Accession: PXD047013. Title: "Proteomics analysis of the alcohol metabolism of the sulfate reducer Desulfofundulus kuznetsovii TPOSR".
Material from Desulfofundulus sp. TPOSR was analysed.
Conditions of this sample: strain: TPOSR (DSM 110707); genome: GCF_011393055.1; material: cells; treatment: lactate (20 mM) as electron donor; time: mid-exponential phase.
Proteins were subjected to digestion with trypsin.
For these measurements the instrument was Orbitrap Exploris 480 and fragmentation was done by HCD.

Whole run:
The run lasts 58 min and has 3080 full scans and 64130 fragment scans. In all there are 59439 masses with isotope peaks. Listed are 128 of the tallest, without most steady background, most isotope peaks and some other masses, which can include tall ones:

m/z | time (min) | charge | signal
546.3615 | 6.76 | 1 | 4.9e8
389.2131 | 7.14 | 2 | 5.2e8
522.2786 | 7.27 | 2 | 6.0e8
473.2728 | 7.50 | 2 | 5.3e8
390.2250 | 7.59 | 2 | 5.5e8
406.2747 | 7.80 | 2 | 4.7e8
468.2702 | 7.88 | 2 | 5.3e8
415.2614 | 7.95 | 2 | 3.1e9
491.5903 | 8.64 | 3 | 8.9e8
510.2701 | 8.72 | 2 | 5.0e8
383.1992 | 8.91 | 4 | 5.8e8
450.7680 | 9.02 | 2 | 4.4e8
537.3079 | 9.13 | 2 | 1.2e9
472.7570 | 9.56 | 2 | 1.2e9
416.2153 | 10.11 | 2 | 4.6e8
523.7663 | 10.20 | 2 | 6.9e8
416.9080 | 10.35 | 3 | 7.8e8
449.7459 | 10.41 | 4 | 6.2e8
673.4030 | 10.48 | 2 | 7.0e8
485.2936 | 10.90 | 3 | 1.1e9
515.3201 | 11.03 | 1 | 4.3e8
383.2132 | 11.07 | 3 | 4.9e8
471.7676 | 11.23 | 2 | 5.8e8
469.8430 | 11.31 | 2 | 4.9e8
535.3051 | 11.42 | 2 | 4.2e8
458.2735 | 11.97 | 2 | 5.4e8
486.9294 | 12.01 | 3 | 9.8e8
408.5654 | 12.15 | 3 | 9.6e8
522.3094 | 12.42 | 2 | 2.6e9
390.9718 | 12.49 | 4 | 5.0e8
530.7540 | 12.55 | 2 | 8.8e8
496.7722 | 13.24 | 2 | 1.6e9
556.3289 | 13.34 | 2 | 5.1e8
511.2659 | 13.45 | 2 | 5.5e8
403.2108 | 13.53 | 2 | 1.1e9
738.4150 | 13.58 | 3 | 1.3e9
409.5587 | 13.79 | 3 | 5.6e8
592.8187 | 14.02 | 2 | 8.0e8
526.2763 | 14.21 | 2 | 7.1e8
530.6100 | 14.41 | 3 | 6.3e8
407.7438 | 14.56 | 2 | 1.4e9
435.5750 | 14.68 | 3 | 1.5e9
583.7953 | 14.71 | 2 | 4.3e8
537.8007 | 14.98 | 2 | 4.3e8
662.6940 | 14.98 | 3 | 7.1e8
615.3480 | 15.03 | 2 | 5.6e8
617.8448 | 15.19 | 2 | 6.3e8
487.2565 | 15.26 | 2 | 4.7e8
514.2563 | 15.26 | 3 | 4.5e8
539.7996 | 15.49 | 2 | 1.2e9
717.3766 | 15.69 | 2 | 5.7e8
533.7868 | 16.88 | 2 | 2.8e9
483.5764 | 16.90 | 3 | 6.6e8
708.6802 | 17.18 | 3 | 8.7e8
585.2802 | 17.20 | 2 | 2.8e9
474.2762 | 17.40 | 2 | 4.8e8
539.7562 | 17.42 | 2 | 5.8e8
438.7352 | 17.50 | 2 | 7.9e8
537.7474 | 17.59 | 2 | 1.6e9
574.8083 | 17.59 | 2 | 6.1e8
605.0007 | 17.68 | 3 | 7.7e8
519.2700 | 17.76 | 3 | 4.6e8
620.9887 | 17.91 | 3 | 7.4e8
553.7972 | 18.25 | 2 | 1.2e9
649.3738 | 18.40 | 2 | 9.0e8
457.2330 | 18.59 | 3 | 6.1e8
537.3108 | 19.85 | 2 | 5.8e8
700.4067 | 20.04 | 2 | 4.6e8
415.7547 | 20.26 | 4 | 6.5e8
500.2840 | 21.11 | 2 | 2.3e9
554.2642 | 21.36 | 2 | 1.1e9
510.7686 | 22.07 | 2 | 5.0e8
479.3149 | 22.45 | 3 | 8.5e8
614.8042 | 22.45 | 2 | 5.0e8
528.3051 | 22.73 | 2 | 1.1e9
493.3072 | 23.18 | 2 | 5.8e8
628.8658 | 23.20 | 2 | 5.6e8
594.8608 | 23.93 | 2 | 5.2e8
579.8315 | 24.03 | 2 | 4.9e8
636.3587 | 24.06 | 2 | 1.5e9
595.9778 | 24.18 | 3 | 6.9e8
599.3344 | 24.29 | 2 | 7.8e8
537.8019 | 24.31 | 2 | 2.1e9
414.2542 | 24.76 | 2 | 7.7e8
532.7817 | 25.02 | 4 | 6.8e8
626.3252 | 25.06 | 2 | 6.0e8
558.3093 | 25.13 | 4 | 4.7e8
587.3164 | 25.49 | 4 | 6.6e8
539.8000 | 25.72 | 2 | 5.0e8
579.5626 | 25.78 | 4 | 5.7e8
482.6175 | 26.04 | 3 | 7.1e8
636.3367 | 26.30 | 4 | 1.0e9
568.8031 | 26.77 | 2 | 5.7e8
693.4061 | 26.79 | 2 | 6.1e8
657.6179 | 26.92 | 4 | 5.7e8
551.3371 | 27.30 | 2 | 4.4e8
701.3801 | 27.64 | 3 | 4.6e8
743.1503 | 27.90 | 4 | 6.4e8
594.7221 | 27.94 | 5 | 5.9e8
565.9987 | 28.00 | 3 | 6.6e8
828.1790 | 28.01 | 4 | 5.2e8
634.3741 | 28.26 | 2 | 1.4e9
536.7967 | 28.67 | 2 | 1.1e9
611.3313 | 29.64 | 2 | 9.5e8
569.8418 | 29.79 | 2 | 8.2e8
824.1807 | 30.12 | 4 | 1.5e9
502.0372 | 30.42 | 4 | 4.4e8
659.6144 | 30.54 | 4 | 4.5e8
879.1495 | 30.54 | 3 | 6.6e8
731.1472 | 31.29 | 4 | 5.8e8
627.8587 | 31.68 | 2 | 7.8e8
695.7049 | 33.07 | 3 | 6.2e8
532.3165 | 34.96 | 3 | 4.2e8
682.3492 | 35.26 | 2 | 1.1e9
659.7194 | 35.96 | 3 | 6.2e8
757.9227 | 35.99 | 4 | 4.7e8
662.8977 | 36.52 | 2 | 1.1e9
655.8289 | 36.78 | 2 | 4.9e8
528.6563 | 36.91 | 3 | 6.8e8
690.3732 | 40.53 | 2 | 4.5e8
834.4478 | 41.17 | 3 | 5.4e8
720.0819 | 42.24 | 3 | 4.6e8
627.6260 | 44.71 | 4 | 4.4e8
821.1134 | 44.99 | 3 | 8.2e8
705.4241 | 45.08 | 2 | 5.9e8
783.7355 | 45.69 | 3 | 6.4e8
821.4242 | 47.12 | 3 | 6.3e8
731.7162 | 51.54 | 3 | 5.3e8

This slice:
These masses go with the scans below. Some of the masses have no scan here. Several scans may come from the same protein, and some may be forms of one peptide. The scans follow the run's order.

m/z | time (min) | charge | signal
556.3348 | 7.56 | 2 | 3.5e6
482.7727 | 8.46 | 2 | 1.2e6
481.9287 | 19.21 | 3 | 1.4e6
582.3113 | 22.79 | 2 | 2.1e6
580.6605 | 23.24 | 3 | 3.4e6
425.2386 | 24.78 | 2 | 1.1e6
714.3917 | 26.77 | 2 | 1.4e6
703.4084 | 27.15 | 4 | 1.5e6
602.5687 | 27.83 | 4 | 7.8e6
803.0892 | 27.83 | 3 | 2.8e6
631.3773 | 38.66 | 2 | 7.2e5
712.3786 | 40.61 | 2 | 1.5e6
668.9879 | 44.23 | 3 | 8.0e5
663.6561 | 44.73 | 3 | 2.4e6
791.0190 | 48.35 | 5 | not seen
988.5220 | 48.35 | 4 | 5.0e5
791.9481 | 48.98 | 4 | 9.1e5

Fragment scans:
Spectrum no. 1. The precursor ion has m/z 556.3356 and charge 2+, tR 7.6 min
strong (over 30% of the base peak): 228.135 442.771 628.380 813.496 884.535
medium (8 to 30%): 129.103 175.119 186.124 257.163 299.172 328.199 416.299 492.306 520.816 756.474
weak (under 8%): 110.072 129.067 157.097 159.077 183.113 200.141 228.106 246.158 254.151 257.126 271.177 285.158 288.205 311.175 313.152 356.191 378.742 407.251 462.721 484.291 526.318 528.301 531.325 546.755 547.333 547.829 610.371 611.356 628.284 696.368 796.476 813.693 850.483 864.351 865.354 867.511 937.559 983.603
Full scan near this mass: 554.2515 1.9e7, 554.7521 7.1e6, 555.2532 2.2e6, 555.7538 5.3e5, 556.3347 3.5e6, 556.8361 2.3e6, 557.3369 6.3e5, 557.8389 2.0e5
Top hit: AGVAGKPDKLR [near certain]
Protein: acetate--CoA ligase (SAMN02745219_02301, A0A1M6IEE4, Desulfofundulus thermosubterraneus)
Peak identities:
628.38 y5
813.50 y7
884.54 y8
442.77 y8++
228.14 b3
129.10 internal-GV-CO
520.82 y10++
416.30 y3
186.12 internal-GK
492.31 y9++
175.12 y1
756.47 y6
328.20 a5
299.17 b4
257.16 internal-AGK
271.18 y2-NH3
407.25 y7++
547.33 prec-H2O++
696.37 b8
484.29 b6
356.19 b5
378.74 y6++
611.36 y5-NH3
796.48 y7-NH3
288.21 y2
129.07 b2
285.16 internal-GVAG
200.14 a3
531.33 y4
983.60 y9
157.10 internal-GV
867.51 y8-NH3
610.37 y5-H2O

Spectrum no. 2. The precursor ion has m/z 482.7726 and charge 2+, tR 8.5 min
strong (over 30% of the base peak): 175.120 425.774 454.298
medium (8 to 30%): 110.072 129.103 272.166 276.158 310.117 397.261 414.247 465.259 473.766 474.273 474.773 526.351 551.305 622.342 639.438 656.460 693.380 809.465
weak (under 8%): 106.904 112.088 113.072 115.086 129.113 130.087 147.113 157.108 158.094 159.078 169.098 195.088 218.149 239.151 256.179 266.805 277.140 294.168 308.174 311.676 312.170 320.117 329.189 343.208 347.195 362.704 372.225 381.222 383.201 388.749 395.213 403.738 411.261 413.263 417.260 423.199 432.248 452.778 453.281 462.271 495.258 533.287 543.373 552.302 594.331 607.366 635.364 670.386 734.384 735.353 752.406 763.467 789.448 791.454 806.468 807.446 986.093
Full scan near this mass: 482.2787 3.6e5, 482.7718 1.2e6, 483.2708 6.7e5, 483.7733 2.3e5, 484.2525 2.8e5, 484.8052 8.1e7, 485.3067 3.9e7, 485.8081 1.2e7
Top hit: TGLAAHAAPR [near certain]
Protein: acetate--CoA ligase (SAMN02745219_02301, A0A1M6IEE4, Desulfofundulus thermosubterraneus)
Peak identities:
175.12 y1
551.31 y5
110.07 imm(H)
622.34 b7
473.77 prec-H2O++
693.38 b8
414.25 y4
272.17 b3
276.16 y5++
159.08 b2
432.25 y9++
403.74 y8++
347.20 y7++
112.09 imm(R-NH3)
806.47 y8
343.21 y3
158.09 y1-NH3
789.45 y8-NH3
311.68 y6++
533.29 b6-H2O
129.11 imm(R)
157.11 y1-H2O

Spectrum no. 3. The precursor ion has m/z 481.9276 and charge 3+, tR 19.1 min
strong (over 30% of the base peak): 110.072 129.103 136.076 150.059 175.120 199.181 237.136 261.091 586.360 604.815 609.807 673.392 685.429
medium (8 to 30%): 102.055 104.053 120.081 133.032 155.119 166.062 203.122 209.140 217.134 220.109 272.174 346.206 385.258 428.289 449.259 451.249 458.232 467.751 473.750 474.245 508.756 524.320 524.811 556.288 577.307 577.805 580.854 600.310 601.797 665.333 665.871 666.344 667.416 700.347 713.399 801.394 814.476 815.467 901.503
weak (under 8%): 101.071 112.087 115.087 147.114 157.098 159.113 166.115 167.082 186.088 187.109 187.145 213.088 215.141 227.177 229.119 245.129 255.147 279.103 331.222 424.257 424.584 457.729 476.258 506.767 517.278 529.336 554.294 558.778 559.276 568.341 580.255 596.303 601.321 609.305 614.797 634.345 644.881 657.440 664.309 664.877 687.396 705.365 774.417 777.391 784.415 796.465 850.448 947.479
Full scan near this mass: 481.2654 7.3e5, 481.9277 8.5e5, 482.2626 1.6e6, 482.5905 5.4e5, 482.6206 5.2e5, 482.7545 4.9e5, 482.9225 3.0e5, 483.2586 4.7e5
Top hit: LLTTTHLM[+15.9949]GGLDR [very likely]
Protein: Pyruvate kinase C-terminal domain-containing protein (SAMN02745219_01340, A0A1M6EZQ3, Desulfofundulus thermosubterraneus)
Peak identities:
175.12 y1
110.07 imm(H)
199.18 a2
104.05 imm(M)
577.81 b11++
600.31 y6-CH4SO
713.40 y7-CH4SO
577.31 y11-CH4SO++
517.28 y5
227.18 b2
112.09 imm(R-NH3)
664.31 y6
476.26 prec-NH3+++
457.73 y8++
609.31 y11++
777.39 y7
558.78 y10++

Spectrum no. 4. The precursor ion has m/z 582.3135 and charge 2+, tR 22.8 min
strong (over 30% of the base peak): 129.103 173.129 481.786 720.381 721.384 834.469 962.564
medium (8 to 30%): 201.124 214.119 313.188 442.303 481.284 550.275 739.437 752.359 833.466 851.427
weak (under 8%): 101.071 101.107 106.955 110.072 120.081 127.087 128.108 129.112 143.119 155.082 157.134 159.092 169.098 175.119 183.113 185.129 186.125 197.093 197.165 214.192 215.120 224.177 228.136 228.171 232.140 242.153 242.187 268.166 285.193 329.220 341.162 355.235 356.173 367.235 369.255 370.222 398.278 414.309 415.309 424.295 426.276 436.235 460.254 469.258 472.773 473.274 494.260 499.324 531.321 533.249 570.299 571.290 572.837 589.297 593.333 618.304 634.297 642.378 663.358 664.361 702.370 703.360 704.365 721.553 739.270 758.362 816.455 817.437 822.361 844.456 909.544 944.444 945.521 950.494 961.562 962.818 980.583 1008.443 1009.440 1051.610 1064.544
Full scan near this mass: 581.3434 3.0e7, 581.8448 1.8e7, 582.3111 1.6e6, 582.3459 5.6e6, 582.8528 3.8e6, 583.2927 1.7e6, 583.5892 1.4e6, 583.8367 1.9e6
Top hit: VNVVYEAVDR [very likely]
Protein: a variant or close relative of acetate--CoA ligase (SAMN02745219_02301, A0A1M6IEE4, Desulfofundulus thermosubterraneus)
Peak identities:
752.36 y6
214.12 b2
851.43 y7
313.19 b3
950.49 y8
175.12 y1
589.30 y5
704.37 b6
285.19 a3
186.13 a2
460.25 y4
1064.54 y9
129.11 imm(R)
197.09 b2-NH3
571.29 y5-H2O
215.12 b2 isotope
Likely also present: TVKIGINGFGR (2+, m/z 581.34): b2 201.12, y2 232.14, b3 329.22, y4 436.24, b4 442.30, b5 499.32, y5 550.28, y6 663.36, y7 720.38, y8 833.47, y9 961.56

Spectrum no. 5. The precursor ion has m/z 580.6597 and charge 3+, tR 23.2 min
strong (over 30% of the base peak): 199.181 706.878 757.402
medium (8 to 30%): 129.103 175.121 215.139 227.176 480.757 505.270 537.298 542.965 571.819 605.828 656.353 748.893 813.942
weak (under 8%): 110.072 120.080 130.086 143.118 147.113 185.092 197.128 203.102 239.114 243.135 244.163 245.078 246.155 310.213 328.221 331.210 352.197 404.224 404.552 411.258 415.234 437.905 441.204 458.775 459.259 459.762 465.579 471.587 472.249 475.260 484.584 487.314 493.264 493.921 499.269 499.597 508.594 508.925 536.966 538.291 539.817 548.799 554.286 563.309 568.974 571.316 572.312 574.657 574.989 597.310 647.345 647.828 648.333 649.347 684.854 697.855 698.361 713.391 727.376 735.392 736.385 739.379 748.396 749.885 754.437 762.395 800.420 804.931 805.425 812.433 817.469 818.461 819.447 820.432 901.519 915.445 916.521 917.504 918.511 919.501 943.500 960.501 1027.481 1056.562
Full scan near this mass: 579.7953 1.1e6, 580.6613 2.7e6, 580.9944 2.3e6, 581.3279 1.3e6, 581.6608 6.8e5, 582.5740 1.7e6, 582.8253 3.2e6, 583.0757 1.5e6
Against scan 3, this peptide measures about 296.20 Da heavier. The peaks in common include scan 3's b2 and y1. Moved by the same mass, divided by the ion's charge: that scan's y6 to 960.50 (y9 here), y8++ to 605.83 (y11++ here), y10++ to 706.88 (y13++ here), y11++ to 757.40 (y14++ here).
Top hit: LLTTTHLMGGLDRGVR [near certain]
Protein: Pyruvate kinase C-terminal domain-containing protein (SAMN02745219_01340, A0A1M6EZQ3, Desulfofundulus thermosubterraneus)
Peak identities:
757.40 y14++
199.18 a2
706.88 y13++
656.35 y12++
505.27 y14+++
605.83 y11++
537.30 y10++
227.18 b2
813.94 y15++
748.89 y14-NH3++
542.97 y15+++
215.14 internal-LT
480.76 y9++
175.12 y1
110.07 imm(H)
574.99 prec-NH3+++
487.31 y4
471.59 y13+++
574.66 prec-H2O+++
748.40 y14-H2O++
805.43 y15-NH3++
472.25 y9-NH3++
698.36 y13-NH3++
812.43 y8-NH3
185.09 internal-TT-H2O
804.93 y15-H2O++
328.22 b3
597.31 y11-NH3++
647.35 y12-H2O++
415.23 y8++
239.11 internal-TH
203.10 internal-TT
197.13 internal-LT-H2O
411.26 b4-H2O
1056.56 y10-NH3
331.21 y3
310.21 b3-H2O
960.50 y9
352.20 internal-THL
754.44 y7-H2O

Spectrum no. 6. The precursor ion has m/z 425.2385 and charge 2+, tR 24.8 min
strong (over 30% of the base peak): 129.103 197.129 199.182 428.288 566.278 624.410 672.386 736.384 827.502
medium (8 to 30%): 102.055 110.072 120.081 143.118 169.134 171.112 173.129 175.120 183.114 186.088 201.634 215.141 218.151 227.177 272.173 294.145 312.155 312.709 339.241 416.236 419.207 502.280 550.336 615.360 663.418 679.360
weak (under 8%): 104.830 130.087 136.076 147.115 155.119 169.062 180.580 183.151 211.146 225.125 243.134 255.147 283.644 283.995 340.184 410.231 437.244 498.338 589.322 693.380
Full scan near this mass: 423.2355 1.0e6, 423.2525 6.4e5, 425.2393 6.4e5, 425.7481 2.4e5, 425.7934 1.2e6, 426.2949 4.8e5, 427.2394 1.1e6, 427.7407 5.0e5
Top hit: LGIFM[+15.9949]PR [near certain]
Protein: acetate--CoA ligase (SAMN02745219_02301, A0A1M6IEE4, Desulfofundulus thermosubterraneus)
Peak identities:
736.38 y6
672.39 y6-CH4SO
566.28 y4
502.28 y4-CH4SO
120.08 imm(F)
679.36 y5
272.17 y2
143.12 a2
175.12 y1
615.36 y5-CH4SO
419.21 y3
416.24 prec-H2O++
171.11 b2
255.15 y2-NH3
340.18 y5++
283.64 y4++

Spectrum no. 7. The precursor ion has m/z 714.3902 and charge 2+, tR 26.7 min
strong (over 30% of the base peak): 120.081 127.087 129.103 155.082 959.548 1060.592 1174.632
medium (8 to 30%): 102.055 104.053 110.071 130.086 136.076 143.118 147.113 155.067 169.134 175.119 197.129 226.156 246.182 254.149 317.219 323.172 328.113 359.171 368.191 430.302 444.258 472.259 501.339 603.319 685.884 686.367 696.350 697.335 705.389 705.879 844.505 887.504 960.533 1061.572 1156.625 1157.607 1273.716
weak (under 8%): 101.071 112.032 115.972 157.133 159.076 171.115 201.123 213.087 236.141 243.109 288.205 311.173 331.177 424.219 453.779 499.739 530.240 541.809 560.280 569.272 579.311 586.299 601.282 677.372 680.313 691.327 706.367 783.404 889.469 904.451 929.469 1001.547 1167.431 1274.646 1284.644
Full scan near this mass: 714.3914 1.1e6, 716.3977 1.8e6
Top hit: GPVNTN[+0.9840]ETIALAVK [near certain]
Protein: Pyruvate kinase C-terminal domain-containing protein (SAMN02745219_01340, A0A1M6EZQ3, Desulfofundulus thermosubterraneus)
Peak identities:
155.08 b2
1174.63 y11
129.10 y1-H2O
127.09 a2
1060.59 y10
959.55 y9
147.11 y1
705.88 prec-NH3++
705.39 prec-H2O++
1273.72 y12
317.22 y3
254.15 b3
1157.61 y11-NH3
501.34 y5
844.51 y8
226.16 a3
169.13 internal-PV-CO
368.19 b4
430.30 y4
197.13 internal-PV
130.09 y1-NH3
143.12 internal-AV-CO
1156.63 y11-H2O
246.18 y2
685.88 y13++
102.06 imm(E)
677.37 y13-NH3++
579.31 y11-NH3++
311.17 internal-PVN
171.12 internal-AV
236.14 b3-H2O

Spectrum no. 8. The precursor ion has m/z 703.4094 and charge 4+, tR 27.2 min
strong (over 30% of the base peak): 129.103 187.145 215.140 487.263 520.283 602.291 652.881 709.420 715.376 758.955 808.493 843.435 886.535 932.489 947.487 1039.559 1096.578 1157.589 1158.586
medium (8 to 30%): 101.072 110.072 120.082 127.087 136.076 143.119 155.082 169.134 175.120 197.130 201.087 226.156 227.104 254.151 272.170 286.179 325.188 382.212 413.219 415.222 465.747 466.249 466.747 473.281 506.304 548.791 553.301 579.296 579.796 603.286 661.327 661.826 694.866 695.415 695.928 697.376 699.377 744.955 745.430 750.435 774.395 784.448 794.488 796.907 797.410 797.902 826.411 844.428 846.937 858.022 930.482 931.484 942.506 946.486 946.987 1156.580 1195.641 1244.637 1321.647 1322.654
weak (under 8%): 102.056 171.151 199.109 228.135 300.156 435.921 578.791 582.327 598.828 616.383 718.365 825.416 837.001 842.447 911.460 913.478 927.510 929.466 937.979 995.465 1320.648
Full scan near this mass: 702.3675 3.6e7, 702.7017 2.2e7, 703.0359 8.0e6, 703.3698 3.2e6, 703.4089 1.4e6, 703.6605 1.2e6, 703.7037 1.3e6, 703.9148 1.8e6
Top hit: no peptide assigned

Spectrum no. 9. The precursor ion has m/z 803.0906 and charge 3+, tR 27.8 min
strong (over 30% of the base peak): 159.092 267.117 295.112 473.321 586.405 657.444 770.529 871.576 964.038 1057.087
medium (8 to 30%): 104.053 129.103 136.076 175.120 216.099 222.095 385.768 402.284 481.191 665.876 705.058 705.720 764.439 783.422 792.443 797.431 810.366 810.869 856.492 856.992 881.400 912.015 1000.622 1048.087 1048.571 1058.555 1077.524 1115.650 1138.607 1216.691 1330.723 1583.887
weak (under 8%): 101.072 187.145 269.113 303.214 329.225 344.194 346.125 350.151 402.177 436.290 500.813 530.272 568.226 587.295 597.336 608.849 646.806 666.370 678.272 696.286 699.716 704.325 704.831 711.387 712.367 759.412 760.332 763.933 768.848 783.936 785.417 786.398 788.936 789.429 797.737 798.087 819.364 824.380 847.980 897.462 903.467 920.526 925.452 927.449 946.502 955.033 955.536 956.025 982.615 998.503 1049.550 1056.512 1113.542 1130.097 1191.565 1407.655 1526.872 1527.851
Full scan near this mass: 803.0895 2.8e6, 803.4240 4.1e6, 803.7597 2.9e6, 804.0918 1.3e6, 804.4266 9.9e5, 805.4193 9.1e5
Top hit: MYWSQKGPVNTN[+0.9840]ETIALAVKR [near certain]
Protein: Pyruvate kinase C-terminal domain-containing protein (SAMN02745219_01340, A0A1M6EZQ3, Desulfofundulus thermosubterraneus)
Peak identities:
267.12 a2
657.44 y6
159.09 imm(W)
1057.09 y19++
586.41 y5
770.53 y7
295.11 b2
871.58 y8
964.04 y18++
473.32 y4
856.99 y16++ isotope
1000.62 y9
175.12 y1
792.44 y15++
1115.65 y10
856.49 y16++
104.05 imm(M)
1048.57 y19-NH3++
1216.69 y11
1077.52 b9
481.19 b3
1330.72 y12
402.28 y3
810.87 b14-H2O++ isotope
1138.61 y20++
216.10 internal-SQ
912.02 y17-NH3++
1583.89 y15
810.37 b14-H2O++
136.08 imm(Y)
881.40 b7
705.06 y19+++
665.88 y12++
385.77 y7++
764.44 y14++ isotope
920.53 y17++
763.93 y14++
329.23 y6++
955.54 y18-NH3++
819.36 b14++
608.85 y11++
436.29 y8++
303.21 y2
350.15 internal-YW
530.27 internal-WSQK
768.85 b13++
568.23 b4
696.29 b5
500.81 y9++
1526.87 y14
101.07 imm(Q)
1191.57 b10
783.94 y15-NH3++
824.38 b6
955.03 y18-H2O++
344.19 internal-SQK
704.83 b12++ isotope
346.13 internal-TN[+0.9840]E
847.98 y16-NH3++
678.27 b5-H2O
1407.66 b12
402.18 internal-WSQ
759.41 y20+++
704.33 b12++
760.33 b13-NH3++
982.62 y9-H2O
1130.10 y20-NH3++
646.81 b11++

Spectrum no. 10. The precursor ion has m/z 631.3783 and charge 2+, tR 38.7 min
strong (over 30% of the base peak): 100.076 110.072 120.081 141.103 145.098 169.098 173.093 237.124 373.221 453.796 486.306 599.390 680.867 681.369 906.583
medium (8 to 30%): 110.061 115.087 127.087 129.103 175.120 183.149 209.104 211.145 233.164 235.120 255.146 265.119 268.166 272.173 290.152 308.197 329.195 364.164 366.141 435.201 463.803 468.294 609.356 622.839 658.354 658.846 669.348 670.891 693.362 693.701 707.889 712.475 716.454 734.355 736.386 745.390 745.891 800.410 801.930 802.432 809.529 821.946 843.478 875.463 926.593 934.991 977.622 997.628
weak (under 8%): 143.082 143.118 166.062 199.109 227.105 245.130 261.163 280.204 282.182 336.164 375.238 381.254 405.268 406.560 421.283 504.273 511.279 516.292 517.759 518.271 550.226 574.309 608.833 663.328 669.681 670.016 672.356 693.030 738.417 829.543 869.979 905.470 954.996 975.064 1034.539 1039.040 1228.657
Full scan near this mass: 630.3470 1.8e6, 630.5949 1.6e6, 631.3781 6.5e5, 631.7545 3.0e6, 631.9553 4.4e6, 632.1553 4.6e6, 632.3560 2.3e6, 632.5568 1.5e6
Top hit: no peptide assigned

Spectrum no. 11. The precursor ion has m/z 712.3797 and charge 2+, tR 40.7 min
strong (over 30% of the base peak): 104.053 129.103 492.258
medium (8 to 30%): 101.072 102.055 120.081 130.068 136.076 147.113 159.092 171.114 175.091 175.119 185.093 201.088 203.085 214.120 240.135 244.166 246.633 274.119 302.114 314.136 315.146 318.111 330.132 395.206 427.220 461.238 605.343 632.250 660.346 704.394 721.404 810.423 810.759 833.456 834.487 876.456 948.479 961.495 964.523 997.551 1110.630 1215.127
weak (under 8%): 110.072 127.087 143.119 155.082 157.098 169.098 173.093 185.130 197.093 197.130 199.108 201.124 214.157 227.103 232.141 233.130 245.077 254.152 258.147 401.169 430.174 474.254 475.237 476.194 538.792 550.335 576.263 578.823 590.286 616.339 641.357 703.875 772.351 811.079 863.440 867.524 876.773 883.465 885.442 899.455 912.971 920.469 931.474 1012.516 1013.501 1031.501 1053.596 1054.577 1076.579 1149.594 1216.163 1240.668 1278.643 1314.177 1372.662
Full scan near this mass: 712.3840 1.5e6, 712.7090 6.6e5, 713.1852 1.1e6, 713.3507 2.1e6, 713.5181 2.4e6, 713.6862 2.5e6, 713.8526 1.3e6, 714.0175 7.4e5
Top hit: SPELYISFLGAAR [very likely]
Protein: acetate--CoA ligase (SAMN02745219_02301, A0A1M6IEE4, Desulfofundulus thermosubterraneus)
Peak identities:
997.55 y9
314.14 b3
834.49 y8
721.40 y7
120.08 imm(F)
102.06 imm(E)
136.08 imm(Y)
175.12 y1
1110.63 y10
427.22 b4
185.09 b2
660.35 y12-NH3++
157.10 a2
703.88 prec-NH3++
590.29 b5

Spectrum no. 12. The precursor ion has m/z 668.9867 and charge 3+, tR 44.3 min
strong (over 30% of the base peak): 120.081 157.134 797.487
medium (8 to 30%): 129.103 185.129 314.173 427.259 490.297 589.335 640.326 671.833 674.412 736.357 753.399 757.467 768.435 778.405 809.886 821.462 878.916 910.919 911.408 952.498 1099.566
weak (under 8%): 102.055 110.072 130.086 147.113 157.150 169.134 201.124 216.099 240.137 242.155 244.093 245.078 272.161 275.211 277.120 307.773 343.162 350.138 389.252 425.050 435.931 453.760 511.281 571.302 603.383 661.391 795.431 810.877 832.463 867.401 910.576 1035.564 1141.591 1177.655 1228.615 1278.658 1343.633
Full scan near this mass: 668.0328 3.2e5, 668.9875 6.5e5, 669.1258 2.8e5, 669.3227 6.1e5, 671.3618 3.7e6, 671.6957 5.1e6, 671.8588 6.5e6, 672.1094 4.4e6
Top hit: AISDFENEFMM[+15.9949]ALTNKK [very likely]
Protein: Phosphopantetheine adenylyltransferase (coaD, A0A1M6KGP6, Desulfofundulus thermosubterraneus)
Peak identities:
157.13 a2
120.08 imm(F)
185.13 b2
910.92 y15++
129.10 y1-H2O
878.92 y15-CH4SO++
952.50 y8
821.46 y7
490.30 y4
671.83 y11++
1099.57 y9
736.36 y12++
809.89 y13++
389.25 y3
350.14 internal-SDF
277.12 internal-FE
201.12 internal-IS
1278.66 y11-CH4SO
867.40 y14++
1035.56 y9-CH4SO
147.11 y1
275.21 y2
244.09 internal-EN
1228.62 y10
130.09 y1-NH3
603.38 y5
216.10 internal-TN
272.16 b3
102.06 imm(E)

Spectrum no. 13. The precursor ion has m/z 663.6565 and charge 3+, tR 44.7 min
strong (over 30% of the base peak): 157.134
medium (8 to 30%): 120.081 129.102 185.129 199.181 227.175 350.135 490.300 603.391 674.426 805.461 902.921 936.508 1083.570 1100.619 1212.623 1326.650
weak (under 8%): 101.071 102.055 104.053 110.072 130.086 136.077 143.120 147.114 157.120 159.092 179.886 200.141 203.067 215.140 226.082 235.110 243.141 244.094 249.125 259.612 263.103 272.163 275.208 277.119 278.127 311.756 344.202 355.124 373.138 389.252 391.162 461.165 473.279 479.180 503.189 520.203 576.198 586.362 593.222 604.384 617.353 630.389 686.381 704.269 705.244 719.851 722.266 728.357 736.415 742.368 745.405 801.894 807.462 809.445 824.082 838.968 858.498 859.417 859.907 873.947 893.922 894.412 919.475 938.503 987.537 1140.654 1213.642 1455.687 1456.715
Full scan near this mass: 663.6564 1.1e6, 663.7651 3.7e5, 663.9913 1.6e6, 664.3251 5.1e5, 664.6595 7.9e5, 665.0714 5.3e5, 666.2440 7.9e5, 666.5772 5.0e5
Relative to scan 12, this peptide measures about 15.99 Da lighter. Recurring here: scan 12's b2, b3, y1, y2, y3, y4 and y5. Shifted by that mass, divided by the ion's charge: scan 12's y7 to 805.46, y8 to 936.51, y9 to 1083.57, y10 to 1212.62, y12++ to 728.36.
Top hit: AISDFENEFMMALTNKK [near certain]
Protein: Phosphopantetheine adenylyltransferase (coaD, A0A1M6KGP6, Desulfofundulus thermosubterraneus)
Peak identities:
157.13 a2
120.08 imm(F)
185.13 b2
902.92 y15++
1083.57 y9
936.51 y8
805.46 y7
490.30 y4
674.43 y6
129.10 y1-H2O
603.39 y5
1326.65 y11
350.14 internal-SDF
1212.62 y10
801.89 y13++
104.05 imm(M)
277.12 internal-FE
389.25 y3
391.16 internal-FEN
479.18 internal-SDFE
894.41 y15-NH3++
244.09 internal-EN
147.11 y1
728.36 y12++
203.07 internal-SD
102.06 imm(E)
249.13 internal-FE-CO
919.48 y8-NH3
1455.69 y12
893.92 y15-H2O++
130.09 y1-NH3
275.21 y2
520.20 internal-FENE
373.14 internal-ENE
859.42 y14++
586.36 y5-NH3
235.11 internal-DF-CO
263.10 internal-DF
272.16 b3
215.14 internal-LT
719.85 y12-NH3++
473.28 y4-NH3
226.08 internal-EN-H2O
Likely also present: IILELDGEVVVK (2+, m/z 663.90): b2 227.18, y6 630.39, y8 858.50, y9 987.54, y10 1100.62

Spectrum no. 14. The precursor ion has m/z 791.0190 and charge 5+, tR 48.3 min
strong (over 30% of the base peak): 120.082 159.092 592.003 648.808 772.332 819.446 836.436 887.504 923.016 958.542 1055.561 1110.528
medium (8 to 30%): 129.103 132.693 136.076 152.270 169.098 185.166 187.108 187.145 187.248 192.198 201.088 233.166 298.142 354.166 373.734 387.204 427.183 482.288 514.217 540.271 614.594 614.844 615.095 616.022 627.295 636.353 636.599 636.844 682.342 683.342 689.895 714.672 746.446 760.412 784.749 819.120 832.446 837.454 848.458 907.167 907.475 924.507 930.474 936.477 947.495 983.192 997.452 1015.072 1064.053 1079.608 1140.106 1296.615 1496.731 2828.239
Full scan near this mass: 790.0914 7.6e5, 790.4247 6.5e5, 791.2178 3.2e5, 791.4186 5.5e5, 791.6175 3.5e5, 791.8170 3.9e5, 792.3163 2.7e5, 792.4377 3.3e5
Top hit: DYDAGHIPGAIWISPAEEIAAPANLAALKEALEAHVAR [very likely]
Protein: Rhodanese-related sulfurtransferase (SAMN02745219_00175, A0A1M6AJZ1, Desulfofundulus thermosubterraneus)
Peak identities:
887.50 y17++
958.54 y19++
159.09 imm(W)
1110.53 b11
923.02 y18++
648.81 b12++
592.00 y17+++
772.33 b7
1015.07 y20++
746.45 y14++
689.90 y13++
427.18 internal-PAEE
997.45 b10
1296.62 b12
136.08 imm(Y)
540.27 internal-PAEEI
1079.61 y21++
819.12 y24+++
298.14 internal-PAE
1496.73 b14
169.10 internal-PA
482.29 y4
201.09 internal-AE
387.20 internal-WIS

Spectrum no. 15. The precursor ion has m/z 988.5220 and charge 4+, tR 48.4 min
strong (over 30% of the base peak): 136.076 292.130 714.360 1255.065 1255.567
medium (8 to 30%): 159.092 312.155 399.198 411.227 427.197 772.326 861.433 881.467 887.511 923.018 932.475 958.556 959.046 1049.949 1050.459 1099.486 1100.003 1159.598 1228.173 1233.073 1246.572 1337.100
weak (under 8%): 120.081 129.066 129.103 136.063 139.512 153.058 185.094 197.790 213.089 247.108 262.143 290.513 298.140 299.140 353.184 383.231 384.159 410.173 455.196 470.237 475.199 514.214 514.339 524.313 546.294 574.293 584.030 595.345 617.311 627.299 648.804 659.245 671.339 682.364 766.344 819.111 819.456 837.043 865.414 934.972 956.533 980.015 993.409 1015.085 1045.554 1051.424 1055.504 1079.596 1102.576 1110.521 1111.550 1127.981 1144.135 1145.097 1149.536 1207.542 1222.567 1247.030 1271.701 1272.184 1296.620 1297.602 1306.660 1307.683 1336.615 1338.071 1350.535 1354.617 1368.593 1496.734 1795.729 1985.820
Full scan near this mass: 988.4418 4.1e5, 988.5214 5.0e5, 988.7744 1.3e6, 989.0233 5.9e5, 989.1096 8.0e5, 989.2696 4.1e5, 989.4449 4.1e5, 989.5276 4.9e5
The same neutral mass as scan 14, in a different charge state and at about the same time. Recurring here: scan 14's b12++, b14, y17++, y18++, y19++, y20++, y21++ and y24+++.
Top hit: DYDAGHIPGAIWISPAEEIAAPANLAALKEALEAHVAR [very likely]
Protein: Rhodanese-related sulfurtransferase (SAMN02745219_00175, A0A1M6AJZ1, Desulfofundulus thermosubterraneus)
Peak identities:
136.08 imm(Y)
958.56 y19++
887.51 y17++
1228.17 y24++
923.02 y18++
159.09 imm(W)
772.33 b7
1110.52 b11
1015.09 y20++
298.14 internal-PAE
1079.60 y21++
1296.62 b12
1144.14 y22++
1496.73 b14
1271.70 y25++
648.80 b12++
819.11 y24+++
682.36 y6
659.25 b6

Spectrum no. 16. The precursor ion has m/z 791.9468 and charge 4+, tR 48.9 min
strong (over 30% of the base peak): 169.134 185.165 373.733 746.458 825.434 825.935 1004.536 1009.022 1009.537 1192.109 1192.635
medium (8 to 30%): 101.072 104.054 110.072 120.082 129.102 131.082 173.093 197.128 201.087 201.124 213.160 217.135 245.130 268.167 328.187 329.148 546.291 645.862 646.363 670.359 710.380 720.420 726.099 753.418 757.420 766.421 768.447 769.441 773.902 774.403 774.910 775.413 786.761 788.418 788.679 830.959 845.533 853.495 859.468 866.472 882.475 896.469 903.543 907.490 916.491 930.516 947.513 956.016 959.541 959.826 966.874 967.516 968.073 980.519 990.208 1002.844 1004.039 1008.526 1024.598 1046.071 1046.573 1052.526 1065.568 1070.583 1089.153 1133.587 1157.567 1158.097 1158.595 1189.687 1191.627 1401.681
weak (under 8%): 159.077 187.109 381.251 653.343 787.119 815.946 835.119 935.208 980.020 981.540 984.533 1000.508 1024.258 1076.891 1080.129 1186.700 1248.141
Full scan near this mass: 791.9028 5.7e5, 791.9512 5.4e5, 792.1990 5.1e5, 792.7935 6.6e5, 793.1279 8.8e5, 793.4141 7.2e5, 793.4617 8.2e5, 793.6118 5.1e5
Top hit: not identified

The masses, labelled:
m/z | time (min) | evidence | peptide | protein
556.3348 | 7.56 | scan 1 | AGVAGKPDKLR | acetate--CoA ligase (A0A1M6IEE4)
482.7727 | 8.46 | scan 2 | TGLAAHAAPR | acetate--CoA ligase (A0A1M6IEE4)
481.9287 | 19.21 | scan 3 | LLTTTHLM[+15.9949]GGLDR | Pyruvate kinase C-terminal domain-containing protein (A0A1M6EZQ3)
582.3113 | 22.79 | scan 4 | VNVVYEAVDR | a variant or close relative of acetate--CoA ligase (A0A1M6IEE4)
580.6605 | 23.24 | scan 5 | LLTTTHLMGGLDRGVR | Pyruvate kinase C-terminal domain-containing protein (A0A1M6EZQ3)
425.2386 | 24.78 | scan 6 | LGIFM[+15.9949]PR | acetate--CoA ligase (A0A1M6IEE4)
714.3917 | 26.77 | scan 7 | GPVNTN[+0.9840]ETIALAVK | Pyruvate kinase C-terminal domain-containing protein (A0A1M6EZQ3)
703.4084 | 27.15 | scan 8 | no label | -
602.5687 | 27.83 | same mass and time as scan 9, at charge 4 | MYWSQKGPVNTN[+0.9840]ETIALAVKR | Pyruvate kinase C-terminal domain-containing protein (A0A1M6EZQ3)
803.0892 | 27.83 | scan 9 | MYWSQKGPVNTN[+0.9840]ETIALAVKR | Pyruvate kinase C-terminal domain-containing protein (A0A1M6EZQ3)
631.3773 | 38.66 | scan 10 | no label | -
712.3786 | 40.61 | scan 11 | SPELYISFLGAAR | acetate--CoA ligase (A0A1M6IEE4)
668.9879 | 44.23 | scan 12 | AISDFENEFMM[+15.9949]ALTNKK | coaD
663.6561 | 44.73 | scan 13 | AISDFENEFMMALTNKK | coaD
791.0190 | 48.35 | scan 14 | DYDAGHIPGAIWISPAEEIAAPANLAALKEALEAHVAR | Rhodanese-related sulfurtransferase (A0A1M6AJZ1)
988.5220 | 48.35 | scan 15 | DYDAGHIPGAIWISPAEEIAAPANLAALKEALEAHVAR | Rhodanese-related sulfurtransferase (A0A1M6AJZ1)
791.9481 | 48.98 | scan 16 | no label | -

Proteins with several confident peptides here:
- Scans 1, 2, 4, 6 and 11: 5 peptides of acetate--CoA ligase (SAMN02745219_02301, A0A1M6IEE4, Desulfofundulus thermosubterraneus) or of its close relatives.
- Scans 3, 5, 7 and 9: 4 peptides of Pyruvate kinase C-terminal domain-containing protein (SAMN02745219_01340, A0A1M6EZQ3, Desulfofundulus thermosubterraneus). These scans cover residues 1-21 and 82-97 of its 181 residues.